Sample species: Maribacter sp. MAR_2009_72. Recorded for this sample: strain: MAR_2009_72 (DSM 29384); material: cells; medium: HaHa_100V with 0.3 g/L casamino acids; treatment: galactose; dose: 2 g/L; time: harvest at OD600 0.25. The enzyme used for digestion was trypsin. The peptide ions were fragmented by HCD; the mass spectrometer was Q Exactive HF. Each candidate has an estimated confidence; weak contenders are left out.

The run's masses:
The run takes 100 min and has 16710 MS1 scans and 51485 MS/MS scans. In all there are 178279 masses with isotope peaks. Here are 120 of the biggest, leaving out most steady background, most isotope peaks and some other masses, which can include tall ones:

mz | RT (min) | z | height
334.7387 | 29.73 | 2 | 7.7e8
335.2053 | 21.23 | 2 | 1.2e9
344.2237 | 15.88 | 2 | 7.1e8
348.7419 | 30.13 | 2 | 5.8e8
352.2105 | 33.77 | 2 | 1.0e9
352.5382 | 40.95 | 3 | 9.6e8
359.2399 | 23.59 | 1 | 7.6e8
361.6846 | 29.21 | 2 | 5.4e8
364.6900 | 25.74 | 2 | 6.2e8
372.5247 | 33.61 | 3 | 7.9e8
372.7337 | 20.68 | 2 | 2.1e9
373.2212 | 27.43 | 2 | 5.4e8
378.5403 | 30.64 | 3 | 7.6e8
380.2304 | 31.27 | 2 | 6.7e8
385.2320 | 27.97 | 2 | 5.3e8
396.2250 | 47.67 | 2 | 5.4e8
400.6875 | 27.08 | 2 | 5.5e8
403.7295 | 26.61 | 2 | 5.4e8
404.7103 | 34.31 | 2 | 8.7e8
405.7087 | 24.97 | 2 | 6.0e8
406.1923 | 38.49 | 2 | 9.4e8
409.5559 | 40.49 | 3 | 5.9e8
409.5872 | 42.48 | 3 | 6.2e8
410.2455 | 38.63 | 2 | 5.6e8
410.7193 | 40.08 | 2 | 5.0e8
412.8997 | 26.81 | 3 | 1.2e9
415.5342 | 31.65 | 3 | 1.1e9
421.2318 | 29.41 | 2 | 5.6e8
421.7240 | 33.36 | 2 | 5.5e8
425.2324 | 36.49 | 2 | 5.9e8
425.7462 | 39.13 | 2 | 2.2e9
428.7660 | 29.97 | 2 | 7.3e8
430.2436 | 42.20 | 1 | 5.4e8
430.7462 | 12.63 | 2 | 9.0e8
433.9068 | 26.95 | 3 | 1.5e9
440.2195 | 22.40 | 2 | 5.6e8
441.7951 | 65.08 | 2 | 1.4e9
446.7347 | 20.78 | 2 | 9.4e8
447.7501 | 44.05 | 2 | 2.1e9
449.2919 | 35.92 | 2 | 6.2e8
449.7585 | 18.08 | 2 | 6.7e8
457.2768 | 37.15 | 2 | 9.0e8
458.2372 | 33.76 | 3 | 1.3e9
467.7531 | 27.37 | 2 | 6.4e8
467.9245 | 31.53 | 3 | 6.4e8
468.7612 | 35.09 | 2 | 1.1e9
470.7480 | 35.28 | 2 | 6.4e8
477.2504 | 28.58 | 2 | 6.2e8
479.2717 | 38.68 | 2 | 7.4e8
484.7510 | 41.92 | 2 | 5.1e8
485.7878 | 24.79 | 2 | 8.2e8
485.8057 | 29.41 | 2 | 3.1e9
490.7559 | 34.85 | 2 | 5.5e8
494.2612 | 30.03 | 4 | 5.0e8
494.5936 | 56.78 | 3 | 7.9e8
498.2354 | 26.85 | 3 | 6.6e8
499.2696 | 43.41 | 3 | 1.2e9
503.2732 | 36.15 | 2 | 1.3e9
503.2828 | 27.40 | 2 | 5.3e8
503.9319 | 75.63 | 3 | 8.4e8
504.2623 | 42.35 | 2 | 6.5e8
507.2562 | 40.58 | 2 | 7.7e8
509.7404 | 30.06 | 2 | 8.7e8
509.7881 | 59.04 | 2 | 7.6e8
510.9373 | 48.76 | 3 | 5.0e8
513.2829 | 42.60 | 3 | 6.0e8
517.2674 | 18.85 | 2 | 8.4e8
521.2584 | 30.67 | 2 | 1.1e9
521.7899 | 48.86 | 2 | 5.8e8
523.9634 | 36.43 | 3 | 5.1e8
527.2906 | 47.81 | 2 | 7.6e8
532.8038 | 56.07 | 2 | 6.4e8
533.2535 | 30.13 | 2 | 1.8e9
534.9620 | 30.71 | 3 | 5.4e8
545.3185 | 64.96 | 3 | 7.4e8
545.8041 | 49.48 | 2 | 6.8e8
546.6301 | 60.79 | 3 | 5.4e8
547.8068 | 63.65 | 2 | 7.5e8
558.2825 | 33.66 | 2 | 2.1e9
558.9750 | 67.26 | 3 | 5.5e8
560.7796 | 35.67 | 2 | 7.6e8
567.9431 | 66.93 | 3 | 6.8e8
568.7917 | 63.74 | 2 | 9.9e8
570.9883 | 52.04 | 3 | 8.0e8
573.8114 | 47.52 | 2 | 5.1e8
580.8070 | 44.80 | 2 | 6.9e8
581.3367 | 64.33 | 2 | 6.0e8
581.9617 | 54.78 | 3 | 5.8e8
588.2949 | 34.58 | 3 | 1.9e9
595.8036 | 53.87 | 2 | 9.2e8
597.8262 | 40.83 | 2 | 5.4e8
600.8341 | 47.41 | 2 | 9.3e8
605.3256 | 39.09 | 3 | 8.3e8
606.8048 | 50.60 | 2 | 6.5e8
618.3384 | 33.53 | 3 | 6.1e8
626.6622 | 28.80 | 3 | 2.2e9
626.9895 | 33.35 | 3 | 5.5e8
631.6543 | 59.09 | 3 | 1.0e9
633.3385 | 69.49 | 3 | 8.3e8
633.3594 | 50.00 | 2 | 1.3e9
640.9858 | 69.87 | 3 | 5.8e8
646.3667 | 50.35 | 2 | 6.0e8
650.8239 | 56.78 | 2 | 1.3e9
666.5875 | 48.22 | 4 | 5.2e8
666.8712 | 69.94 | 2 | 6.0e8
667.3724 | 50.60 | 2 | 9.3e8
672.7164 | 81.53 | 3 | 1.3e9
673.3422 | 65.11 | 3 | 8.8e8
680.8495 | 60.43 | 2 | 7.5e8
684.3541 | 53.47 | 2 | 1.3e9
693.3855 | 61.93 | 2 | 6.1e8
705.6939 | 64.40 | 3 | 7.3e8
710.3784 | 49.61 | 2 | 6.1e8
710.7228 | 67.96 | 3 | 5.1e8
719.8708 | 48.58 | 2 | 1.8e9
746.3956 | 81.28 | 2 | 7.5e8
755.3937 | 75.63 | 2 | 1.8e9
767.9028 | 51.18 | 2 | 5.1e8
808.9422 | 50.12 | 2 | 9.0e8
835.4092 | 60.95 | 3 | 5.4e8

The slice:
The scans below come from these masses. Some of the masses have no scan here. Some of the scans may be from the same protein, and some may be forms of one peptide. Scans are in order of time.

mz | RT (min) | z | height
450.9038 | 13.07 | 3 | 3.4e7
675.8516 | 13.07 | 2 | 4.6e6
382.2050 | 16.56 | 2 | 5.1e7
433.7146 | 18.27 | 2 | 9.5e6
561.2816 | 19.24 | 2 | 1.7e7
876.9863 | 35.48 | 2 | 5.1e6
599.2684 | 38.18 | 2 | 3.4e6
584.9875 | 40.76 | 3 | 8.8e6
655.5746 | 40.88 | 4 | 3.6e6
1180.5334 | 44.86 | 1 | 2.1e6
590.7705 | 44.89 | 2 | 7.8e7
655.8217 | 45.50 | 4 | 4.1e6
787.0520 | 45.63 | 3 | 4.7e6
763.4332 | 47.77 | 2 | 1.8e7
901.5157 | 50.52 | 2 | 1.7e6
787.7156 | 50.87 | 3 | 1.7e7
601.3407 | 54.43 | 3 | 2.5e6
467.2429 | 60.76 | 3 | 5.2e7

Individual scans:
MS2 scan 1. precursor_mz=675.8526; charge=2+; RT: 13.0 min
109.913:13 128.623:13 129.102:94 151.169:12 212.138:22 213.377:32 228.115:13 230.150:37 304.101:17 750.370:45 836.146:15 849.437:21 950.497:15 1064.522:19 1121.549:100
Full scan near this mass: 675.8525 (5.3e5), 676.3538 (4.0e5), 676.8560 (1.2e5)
Explained peaks:
b2-H2O: 212.14
b2: 230.15
y7: 750.37
y8: 849.44
y9: 950.50
y10: 1064.52
y11: 1121.55
Best match: TKGNTVSNLSSSR (good, 90%)

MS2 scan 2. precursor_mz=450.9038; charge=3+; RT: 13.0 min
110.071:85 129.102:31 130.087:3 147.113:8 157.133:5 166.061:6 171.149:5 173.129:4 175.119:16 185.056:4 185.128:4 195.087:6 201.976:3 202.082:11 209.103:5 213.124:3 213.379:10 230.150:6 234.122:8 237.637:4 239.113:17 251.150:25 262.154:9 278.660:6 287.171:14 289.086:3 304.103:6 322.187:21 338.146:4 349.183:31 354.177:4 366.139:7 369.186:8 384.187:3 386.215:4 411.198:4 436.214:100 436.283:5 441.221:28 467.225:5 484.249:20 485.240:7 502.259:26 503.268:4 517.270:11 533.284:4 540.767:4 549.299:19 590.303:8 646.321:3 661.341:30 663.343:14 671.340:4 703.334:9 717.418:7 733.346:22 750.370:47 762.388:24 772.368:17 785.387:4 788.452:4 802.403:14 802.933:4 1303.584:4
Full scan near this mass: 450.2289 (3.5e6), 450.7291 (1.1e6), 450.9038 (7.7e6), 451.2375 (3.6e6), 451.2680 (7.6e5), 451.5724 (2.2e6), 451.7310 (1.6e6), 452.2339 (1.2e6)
Explained peaks:
y1: 175.12
internal SN: 202.08
b2-NH3: 213.12
b2: 230.15
y2: 262.15
b3: 287.17
y3: 349.18
b4-NH3: 384.19
y4: 436.21
b5-H2O: 484.25
b5-NH3: 485.24
b5: 502.26
y5: 549.30
y6-NH3: 646.32
y6: 663.34
b7-NH3: 671.34
y7-NH3: 733.35
y7: 750.37
b8: 802.40
Best match: TKGNTVSNLSSSR (good, 95%)

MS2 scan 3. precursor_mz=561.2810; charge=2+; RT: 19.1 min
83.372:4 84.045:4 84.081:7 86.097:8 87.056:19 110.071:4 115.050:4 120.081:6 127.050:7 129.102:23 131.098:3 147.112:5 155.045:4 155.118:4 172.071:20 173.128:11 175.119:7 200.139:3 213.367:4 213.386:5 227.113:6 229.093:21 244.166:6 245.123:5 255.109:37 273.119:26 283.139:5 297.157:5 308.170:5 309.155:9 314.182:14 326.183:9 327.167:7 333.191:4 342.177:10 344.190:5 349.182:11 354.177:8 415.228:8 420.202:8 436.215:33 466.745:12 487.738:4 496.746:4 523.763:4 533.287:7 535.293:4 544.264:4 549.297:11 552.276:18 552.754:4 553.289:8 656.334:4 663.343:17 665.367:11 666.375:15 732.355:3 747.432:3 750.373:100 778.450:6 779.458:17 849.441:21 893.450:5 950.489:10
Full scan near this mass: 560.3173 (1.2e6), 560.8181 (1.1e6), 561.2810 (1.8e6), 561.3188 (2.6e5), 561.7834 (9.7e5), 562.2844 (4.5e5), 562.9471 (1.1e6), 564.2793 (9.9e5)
Against scan 2, the neutral mass is about 229.14 Da lighter. Shared peaks include scan 2's y1, y3, y4, y5, y6 and y7. Shifted by that mass: scan 2's b5 to 273.12 (b3 here).
Explained peaks:
Imm-L/I: 86.10
Imm-N: 87.06
b2-NH3: 155.05
b2: 172.07
y1: 175.12
a3: 245.12
b3-H2O: 255.11
b3: 273.12
y3: 349.18
b4-H2O: 354.18
y4: 436.22
y9-H2O++: 466.75
y10-H2O++: 523.76
y5: 549.30
parent-H2O++: 552.28
y6: 663.34
y7: 750.37
y8: 849.44
y9: 950.49
Best match: GNTVSNLSSSR (firm, 99%)

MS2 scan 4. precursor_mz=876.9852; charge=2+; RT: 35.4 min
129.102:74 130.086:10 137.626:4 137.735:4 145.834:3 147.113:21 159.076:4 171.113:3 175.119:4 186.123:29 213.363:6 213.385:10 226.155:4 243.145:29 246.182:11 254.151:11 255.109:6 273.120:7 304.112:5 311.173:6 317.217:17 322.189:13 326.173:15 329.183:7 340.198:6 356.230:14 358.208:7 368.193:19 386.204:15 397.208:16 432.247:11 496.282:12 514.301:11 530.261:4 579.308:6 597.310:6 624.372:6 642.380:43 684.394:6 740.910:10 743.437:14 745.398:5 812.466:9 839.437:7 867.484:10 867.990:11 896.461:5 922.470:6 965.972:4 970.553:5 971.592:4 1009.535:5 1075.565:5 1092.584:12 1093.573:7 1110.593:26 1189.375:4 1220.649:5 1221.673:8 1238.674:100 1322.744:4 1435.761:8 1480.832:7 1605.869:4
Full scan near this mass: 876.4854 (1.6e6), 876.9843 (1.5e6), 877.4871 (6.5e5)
Explained peaks:
y1-H2O: 129.10
y1-NH3: 130.09
y1: 147.11
b2: 159.08
internal IG: 171.11
internal GK: 186.12
internal KP: 226.16
internal GGK: 243.15
y2: 246.18
b3-H2O: 254.15
b4-H2O: 311.17
y3: 317.22
internal PID: 326.17
b4: 329.18
internal GGKP: 340.20
internal IGGK: 356.23
a5: 358.21
b5-H2O: 368.19
b5: 386.20
internal PIDA: 397.21
y4: 432.25
b6-H2O: 496.28
b6: 514.30
y6-H2O: 624.37
y6: 642.38
y15++: 740.91
y7: 743.44
b16-NH3++: 745.40
parent-H2O++: 867.48
parent-NH3++: 867.99
b10: 896.46
y9: 970.55
b11: 1009.54
b12-H2O: 1092.58
b12-NH3: 1093.57
b12: 1110.59
y12-H2O: 1220.65
y12: 1238.67
b15: 1435.76
y15: 1480.83
b17: 1605.87
Best match: GTIGGKPGNNLTPIDAVK with an M+1 precursor (good, 90%)

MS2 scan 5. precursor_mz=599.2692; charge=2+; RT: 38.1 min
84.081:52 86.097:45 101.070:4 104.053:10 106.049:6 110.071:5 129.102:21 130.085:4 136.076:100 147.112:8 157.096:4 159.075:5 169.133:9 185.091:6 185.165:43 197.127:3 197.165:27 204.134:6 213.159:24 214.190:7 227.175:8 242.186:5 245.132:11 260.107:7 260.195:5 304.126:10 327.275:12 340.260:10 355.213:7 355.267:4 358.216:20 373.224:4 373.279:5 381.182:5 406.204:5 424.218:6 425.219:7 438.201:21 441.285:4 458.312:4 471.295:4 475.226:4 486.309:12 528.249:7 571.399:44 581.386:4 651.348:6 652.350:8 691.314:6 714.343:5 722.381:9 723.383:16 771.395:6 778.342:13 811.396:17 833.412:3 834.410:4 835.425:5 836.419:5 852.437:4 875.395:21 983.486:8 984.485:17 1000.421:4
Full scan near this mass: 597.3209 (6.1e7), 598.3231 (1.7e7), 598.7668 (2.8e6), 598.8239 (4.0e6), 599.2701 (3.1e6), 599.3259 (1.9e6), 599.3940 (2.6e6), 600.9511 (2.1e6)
Explained peaks:
Imm-K-NH3: 84.08
Imm-M: 104.05
y1-H2O: 129.10
y1-NH3: 130.09
Imm-Y: 136.08
y1: 147.11
b2: 159.08
b3-H2O: 304.13
y3: 381.18
y7-CH4SO++: 406.20
y7++: 438.20
y4: 528.25
y5: 691.31
y6-CH4SO: 714.34
y6: 778.34
y7-CH4SO: 811.40
y7: 875.40
Best match: ASYPSYFM[Oxidation]SK with an M+1 precursor (firm, 99%)

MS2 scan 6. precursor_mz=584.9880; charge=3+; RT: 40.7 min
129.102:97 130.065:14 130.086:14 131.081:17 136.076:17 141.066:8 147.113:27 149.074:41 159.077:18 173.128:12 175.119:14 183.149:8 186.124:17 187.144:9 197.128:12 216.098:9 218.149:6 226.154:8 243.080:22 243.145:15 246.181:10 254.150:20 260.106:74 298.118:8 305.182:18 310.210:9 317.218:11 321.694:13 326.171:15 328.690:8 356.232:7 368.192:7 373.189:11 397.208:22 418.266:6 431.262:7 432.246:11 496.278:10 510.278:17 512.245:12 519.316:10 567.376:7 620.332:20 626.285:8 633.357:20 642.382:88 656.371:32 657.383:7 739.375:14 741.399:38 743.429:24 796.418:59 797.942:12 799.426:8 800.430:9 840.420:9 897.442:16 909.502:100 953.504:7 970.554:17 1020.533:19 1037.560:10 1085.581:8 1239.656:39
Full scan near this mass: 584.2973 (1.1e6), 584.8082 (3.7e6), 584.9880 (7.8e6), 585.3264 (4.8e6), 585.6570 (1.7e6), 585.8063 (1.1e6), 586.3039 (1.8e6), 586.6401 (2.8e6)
Explained peaks:
y1-H2O: 129.10
y1-NH3: 130.09
a2: 131.08
b2-H2O: 141.07
y1: 147.11
b2: 159.08
internal GGK: 243.15
y2: 246.18
b3-H2O: 254.15
y3: 317.22
y6++: 321.69
internal PID: 326.17
internal IGGK: 356.23
b5-H2O: 368.19
internal PIDA: 397.21
y4: 432.25
internal PIDAV: 496.28
y12++: 620.33
y6: 642.38
y15++: 741.40
y7: 743.43
y16++: 797.94
b10: 897.44
y9: 970.55
y10: 1085.58
y12: 1239.66
Best match: GTIGGKPGDNLTPIDAVK (firm, 99%)
Likely co-fragmented peptide: MQLYNTLSAK/2 at m/z 584.81, with y2 218.15, b2 260.11, y3 305.18, b3 373.19, y4 418.27, y5 519.32, y6 633.36, y7 796.42, y8 909.50, y9 1037.56

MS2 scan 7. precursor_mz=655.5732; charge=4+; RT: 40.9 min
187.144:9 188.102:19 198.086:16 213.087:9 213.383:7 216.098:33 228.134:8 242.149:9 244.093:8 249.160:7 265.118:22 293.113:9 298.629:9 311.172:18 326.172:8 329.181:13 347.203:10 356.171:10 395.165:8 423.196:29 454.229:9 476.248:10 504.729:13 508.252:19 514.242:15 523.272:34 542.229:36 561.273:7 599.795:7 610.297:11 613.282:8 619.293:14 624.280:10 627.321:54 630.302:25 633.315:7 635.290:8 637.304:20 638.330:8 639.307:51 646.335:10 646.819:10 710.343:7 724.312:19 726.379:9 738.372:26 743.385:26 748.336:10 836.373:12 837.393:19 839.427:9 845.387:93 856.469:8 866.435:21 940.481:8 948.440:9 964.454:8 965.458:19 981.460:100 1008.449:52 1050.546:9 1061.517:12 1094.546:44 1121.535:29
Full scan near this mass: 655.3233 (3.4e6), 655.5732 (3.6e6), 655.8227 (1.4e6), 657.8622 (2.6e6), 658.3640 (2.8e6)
Explained peaks:
internal IGG: 228.13
internal GGE: 244.09
y7++: 423.20
y8++: 504.73
y9++: 561.27
y5: 619.29
b6: 630.30
b7: 743.39
y6: 748.34
y7: 845.39
b8: 856.47
y8: 1008.45
y9: 1121.54
Best match: MKANNAIIGGEGN[Deamidated]GGIIYPESHYGR (tentative, 60%); else MKANNAIIGGEGNGGIIYPESHYGR with an M+1 precursor (speculative, 25%)
The 1 Da shift has two readings: isotope or deamidation.

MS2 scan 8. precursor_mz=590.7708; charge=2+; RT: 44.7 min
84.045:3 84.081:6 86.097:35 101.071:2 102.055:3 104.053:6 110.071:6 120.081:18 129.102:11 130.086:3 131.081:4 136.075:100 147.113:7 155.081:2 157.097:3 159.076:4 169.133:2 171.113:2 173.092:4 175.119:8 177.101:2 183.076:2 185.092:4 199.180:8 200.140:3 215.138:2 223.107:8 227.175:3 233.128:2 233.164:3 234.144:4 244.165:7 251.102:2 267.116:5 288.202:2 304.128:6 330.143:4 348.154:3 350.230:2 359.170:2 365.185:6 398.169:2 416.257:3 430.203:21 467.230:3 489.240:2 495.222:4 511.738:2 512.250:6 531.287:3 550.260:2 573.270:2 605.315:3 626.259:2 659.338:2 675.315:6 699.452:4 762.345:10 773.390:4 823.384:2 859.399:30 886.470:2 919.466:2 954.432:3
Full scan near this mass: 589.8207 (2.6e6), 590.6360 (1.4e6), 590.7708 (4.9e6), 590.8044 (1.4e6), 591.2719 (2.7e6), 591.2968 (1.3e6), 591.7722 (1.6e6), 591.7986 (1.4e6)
Explained peaks:
Imm-K-NH3: 84.08
Imm-M: 104.05
Imm-F: 120.08
y1-H2O: 129.10
y1-NH3: 130.09
a2: 131.08
Imm-Y: 136.08
y1: 147.11
internal PS-CO: 157.10
b2: 159.08
internal PS: 185.09
internal SY-CO: 223.11
y2: 234.14
internal SY: 251.10
b3-H2O: 304.13
y3-NH3: 348.15
y3: 365.19
internal SYF: 398.17
y7++: 430.20
y4-NH3: 495.22
y8++: 511.74
y4: 512.25
internal PSYFM: 626.26
y5: 675.32
y6: 762.35
y7: 859.40
Best match: ASYPSYFMSK (firm, 99%)

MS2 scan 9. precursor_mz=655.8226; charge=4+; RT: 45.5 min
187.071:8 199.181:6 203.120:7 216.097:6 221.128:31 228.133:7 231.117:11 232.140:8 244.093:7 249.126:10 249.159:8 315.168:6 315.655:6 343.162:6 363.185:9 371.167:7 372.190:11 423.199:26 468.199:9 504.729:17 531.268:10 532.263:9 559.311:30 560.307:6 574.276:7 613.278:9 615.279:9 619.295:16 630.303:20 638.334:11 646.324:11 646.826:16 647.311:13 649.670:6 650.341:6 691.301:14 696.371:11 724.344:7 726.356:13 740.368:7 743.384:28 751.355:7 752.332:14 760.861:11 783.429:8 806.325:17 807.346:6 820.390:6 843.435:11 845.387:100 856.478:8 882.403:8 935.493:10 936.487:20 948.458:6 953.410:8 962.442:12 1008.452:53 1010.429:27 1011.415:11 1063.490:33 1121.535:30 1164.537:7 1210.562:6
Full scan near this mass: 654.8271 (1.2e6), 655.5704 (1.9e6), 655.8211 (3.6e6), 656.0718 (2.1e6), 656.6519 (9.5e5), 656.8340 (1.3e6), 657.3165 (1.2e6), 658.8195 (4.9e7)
Explained peaks:
internal GE: 187.07
internal IGG: 228.13
y2: 232.14
internal GGE: 244.09
b6++: 315.66
internal N[Deamidated]GGI: 343.16
internal ANNA: 371.17
y7++: 423.20
y8++: 504.73
y4: 532.26
b6-NH3: 613.28
y5: 619.30
b6: 630.30
y11++: 646.32
y11++ isotope: 646.83
b7-NH3: 726.36
b7: 743.38
y14++: 760.86
y7: 845.39
b8: 856.48
y17++: 882.40
y8: 1008.45
y9: 1121.54
Best match: MKANNAIIGGEGN[Deamidated]GGIIYPESHYGR with an M+1 precursor (good, 90%)

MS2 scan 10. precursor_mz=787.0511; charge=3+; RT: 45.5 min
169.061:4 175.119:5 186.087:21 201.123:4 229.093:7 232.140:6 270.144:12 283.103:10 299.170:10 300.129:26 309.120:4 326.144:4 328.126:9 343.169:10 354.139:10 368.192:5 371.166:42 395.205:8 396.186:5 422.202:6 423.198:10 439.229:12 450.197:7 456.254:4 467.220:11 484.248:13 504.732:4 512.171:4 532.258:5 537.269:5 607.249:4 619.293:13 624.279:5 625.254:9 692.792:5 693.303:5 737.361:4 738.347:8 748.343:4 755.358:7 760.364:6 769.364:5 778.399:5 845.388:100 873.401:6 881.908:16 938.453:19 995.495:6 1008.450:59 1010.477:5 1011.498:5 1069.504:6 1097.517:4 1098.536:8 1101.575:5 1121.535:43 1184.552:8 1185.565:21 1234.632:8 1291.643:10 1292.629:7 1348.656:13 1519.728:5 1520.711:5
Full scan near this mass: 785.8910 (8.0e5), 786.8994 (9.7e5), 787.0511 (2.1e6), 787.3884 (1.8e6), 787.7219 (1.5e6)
Explained peaks:
b2-NH3: 169.06
y1: 175.12
b2: 186.09
internal NN: 229.09
y2: 232.14
b3-NH3: 283.10
internal NAI: 299.17
b3: 300.13
a4: 343.17
b4-NH3: 354.14
b4: 371.17
y3: 395.21
y7++: 423.20
a5: 456.25
b5-NH3: 467.22
b5: 484.25
y8++: 504.73
y4: 532.26
y5: 619.29
y6: 748.34
y14++: 760.36
y7: 845.39
y17-NH3++: 873.40
y17++: 881.91
y18++: 938.45
y8: 1008.45
y9: 1121.54
y10: 1234.63
y11: 1291.64
y12: 1348.66
y14: 1519.73
Best match: ANNAIIGGEGNGGIIYPESHYGR (firm, 99%)

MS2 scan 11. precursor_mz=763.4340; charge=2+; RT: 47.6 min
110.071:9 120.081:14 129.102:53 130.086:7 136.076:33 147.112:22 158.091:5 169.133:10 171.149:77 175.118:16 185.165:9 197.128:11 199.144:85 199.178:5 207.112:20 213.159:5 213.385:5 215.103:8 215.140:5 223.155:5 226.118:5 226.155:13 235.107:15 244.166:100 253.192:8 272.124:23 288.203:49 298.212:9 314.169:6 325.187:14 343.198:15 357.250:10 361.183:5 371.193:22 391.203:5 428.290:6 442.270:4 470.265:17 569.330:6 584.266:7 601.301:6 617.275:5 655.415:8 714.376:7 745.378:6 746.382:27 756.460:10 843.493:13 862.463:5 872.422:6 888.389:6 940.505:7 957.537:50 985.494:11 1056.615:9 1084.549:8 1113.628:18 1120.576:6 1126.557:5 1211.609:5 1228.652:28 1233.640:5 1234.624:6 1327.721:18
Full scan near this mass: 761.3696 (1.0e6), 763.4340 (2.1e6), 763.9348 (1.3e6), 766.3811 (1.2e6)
Explained peaks:
y1-H2O: 129.10
y1-NH3: 130.09
y1: 147.11
a2: 171.15
b2: 199.14
internal VD: 215.10
y2-H2O: 226.16
y2: 244.17
internal VDG: 272.12
b3: 298.21
internal VVD: 314.17
y3: 357.25
internal VVDG: 371.19
y4: 428.29
b5: 470.27
b6: 569.33
y7: 655.42
y8: 756.46
y9: 843.49
y10-NH3: 940.51
y10: 957.54
b11: 985.49
y11: 1056.62
y12: 1113.63
y13: 1228.65
y14: 1327.72
Best match: VVVDGVNSTGGIAIPK (firm, 99%)

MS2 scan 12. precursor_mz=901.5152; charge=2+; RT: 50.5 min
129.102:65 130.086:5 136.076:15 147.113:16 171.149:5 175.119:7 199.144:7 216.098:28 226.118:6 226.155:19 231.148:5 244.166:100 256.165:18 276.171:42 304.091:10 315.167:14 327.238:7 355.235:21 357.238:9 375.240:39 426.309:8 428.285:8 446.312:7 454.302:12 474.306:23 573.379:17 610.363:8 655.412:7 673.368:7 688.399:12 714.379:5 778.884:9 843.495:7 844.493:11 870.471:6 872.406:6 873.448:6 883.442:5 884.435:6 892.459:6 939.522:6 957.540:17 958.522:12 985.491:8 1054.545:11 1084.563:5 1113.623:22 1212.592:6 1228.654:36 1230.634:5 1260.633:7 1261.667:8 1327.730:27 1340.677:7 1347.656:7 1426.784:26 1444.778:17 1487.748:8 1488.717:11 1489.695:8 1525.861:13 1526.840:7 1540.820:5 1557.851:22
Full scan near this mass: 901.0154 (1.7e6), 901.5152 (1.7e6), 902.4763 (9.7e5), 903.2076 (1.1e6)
Explained peaks:
y1-H2O: 129.10
y1-NH3: 130.09
y1: 147.11
internal VV-CO: 171.15
internal VV: 199.14
internal TGG: 216.10
y2-H2O: 226.16
y2: 244.17
b2: 276.17
internal KVV: 327.24
internal GIAI: 355.24
b3: 375.24
internal KVVV: 426.31
y4: 428.29
a4: 446.31
b4: 474.31
b5: 573.38
y7: 655.41
b6: 688.40
b15-NH3++: 714.38
y9: 843.50
b8: 844.49
y10-H2O: 939.52
y10: 957.54
b9: 958.52
y12: 1113.62
y13: 1228.65
y14: 1327.73
y15: 1426.78
b15: 1444.78
y16: 1525.86
b16-NH3: 1540.82
b16: 1557.85
Best match: FKVVVDGVNSTGGIAIPK with an M+1 precursor (firm, 99%)

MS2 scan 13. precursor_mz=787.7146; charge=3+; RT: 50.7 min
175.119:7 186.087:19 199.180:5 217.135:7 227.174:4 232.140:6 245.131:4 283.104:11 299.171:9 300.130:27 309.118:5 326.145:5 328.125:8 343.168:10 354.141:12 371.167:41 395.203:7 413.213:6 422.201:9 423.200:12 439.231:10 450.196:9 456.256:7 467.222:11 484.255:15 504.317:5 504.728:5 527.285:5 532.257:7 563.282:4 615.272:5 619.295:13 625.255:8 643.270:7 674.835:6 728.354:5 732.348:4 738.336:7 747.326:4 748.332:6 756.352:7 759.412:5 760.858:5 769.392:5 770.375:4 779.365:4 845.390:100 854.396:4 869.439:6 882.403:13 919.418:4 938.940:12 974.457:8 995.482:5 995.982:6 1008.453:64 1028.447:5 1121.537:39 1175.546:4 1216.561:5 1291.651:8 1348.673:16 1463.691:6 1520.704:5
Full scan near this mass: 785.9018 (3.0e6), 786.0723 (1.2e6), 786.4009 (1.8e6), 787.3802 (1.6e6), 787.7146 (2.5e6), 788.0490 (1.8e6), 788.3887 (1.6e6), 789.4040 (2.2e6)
Explained peaks:
y1: 175.12
b2: 186.09
internal II-CO: 199.18
internal II: 227.17
y2: 232.14
b3-NH3: 283.10
internal NAI: 299.17
b3: 300.13
b4-NH3: 354.14
b4: 371.17
y3: 395.20
internal NNAI: 413.21
y7++: 423.20
a5: 456.26
b5-NH3: 467.22
b5: 484.26
y8++: 504.73
y4: 532.26
y5: 619.30
y12++: 674.84
y13++: 732.35
y6: 748.33
y14++: 760.86
y7: 845.39
y17++: 882.40
y18++: 938.94
b20-H2O++: 974.46
y19++: 995.48
y19++ isotope: 995.98
y8: 1008.45
y9: 1121.54
y11: 1291.65
y12: 1348.67
y13: 1463.69
y14: 1520.70
Best match: ANNAIIGGEGN[Deamidated]GGIIYPESHYGR with an M+1 precursor (good, 90%)

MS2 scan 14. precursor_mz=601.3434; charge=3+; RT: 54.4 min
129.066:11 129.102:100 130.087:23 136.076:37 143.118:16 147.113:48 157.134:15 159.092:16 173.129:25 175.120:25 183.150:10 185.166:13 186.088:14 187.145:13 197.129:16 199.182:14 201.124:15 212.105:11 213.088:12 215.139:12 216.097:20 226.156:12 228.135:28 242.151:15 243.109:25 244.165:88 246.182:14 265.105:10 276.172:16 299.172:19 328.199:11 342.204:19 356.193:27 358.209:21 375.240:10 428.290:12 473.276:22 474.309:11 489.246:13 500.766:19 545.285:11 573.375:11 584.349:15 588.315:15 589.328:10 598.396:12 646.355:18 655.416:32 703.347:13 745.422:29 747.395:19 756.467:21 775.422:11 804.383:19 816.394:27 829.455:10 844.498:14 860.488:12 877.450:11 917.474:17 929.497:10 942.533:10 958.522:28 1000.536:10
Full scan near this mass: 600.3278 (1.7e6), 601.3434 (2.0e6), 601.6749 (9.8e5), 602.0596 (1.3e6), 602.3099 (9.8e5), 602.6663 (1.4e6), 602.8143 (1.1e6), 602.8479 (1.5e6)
Relative to scan 11, the neutral mass is about 276.15 Da heavier. Recurring here: scan 11's y1, y2, y4, y7 and y8.
Explained peaks:
y1-H2O: 129.10
y1-NH3: 130.09
y1: 147.11
internal TGG: 216.10
y2-H2O: 226.16
internal GGI: 228.14
internal GIA: 242.15
y2: 244.17
b2: 276.17
internal GGIA: 299.17
b3-NH3: 358.21
b3: 375.24
y4: 428.29
b4: 474.31
b5: 573.38
y6: 598.40
y7: 655.42
b7: 745.42
y8: 756.47
b8: 844.50
y10: 958.52
Best match: FKVVVDGVN[Deamidated]STGGIAIPK (fair, 75%); else FKVVVDGVNSTGGIAIPK with an M+1 precursor (speculative, 15%)
The 1 Da shift has two readings: isotope or deamidation.

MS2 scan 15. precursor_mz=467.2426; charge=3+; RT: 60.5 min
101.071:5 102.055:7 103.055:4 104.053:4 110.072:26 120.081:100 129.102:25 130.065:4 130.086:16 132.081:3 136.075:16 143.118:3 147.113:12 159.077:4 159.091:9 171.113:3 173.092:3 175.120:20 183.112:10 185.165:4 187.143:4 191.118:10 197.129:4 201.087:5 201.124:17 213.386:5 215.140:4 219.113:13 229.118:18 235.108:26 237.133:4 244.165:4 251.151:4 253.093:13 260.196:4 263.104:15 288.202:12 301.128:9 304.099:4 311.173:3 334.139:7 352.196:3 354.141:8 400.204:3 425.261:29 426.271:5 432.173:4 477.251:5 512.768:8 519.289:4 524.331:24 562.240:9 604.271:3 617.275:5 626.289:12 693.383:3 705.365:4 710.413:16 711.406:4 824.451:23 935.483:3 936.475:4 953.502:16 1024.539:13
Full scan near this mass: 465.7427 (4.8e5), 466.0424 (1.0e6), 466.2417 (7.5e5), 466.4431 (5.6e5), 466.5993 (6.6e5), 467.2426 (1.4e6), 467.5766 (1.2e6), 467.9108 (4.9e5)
Explained peaks:
Imm-E: 102.06
Imm-H: 110.07
Imm-F: 120.08
Imm-W: 159.09
internal AE-CO: 173.09
y1: 175.12
internal FA-CO: 191.12
internal AE: 201.09
a2: 201.12
internal FA: 219.11
b2: 229.12
internal DF-CO: 235.11
internal VH: 237.13
internal HL: 251.15
internal DF: 263.10
y2: 288.20
internal NW: 301.13
internal DFA: 334.14
y3: 425.26
y7++: 477.25
y8++: 512.77
y4: 524.33
y5-NH3: 693.38
y5: 710.41
y6: 824.45
y7-H2O: 935.48
y7-NH3: 936.48
y7: 953.50
y8: 1024.54
Best match: IDFAENWVHLR (firm, 99%)

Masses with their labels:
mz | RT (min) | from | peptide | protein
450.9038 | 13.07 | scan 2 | TKGNTVSNLSSSR | Phosphomannomutase (A0A1H4SUN7)
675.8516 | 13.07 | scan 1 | TKGNTVSNLSSSR | Phosphomannomutase (A0A1H4SUN7)
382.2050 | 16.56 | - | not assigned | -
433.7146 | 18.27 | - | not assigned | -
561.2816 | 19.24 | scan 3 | GNTVSNLSSSR | Phosphomannomutase (A0A1H4SUN7)
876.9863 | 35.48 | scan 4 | GTIGGKPGNNLTPIDAVK with an M+1 precursor | -
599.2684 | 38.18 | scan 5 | ASYPSYFM[Oxidation]SK with an M+1 precursor | Phosphomannomutase (A0A1H4SUN7)
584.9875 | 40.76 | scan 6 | GTIGGKPGDNLTPIDAVK | Phosphomannomutase (A0A1H4SUN7)
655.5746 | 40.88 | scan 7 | MKANNAIIGGEGN[Deamidated]GGIIYPESHYGR (uncertain) | a variant or close relative of Phosphomannomutase (A0A1H4SUN7)
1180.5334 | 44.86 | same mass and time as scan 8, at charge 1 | ASYPSYFMSK | Phosphomannomutase (A0A1H4SUN7)
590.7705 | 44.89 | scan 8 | ASYPSYFMSK | Phosphomannomutase (A0A1H4SUN7)
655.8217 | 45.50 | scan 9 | MKANNAIIGGEGN[Deamidated]GGIIYPESHYGR with an M+1 precursor | a variant or close relative of Phosphomannomutase (A0A1H4SUN7)
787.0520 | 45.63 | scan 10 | ANNAIIGGEGNGGIIYPESHYGR | a variant or close relative of Phosphomannomutase (A0A1H4SUN7)
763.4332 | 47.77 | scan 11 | VVVDGVNSTGGIAIPK | Phosphomannomutase (A0A1H4SUN7)
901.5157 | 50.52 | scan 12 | FKVVVDGVNSTGGIAIPK with an M+1 precursor | Phosphomannomutase (A0A1H4SUN7)
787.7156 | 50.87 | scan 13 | ANNAIIGGEGN[Deamidated]GGIIYPESHYGR with an M+1 precursor | a variant or close relative of Phosphomannomutase (A0A1H4SUN7)
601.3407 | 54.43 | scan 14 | FKVVVDGVN[Deamidated]STGGIAIPK (uncertain) | Phosphomannomutase (A0A1H4SUN7)
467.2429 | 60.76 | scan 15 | IDFAENWVHLR | Phosphomannomutase (A0A1H4SUN7)

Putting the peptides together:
- Scans 1, 2, 3, 5, 6, 7, 8, 9, 10, 11, 12, 13, 14 and 15: 9 peptides of Phosphomannomutase (SAMN05192540_3276, A0A1H4SUN7, Maribacter dokdonensis) or of its close relatives.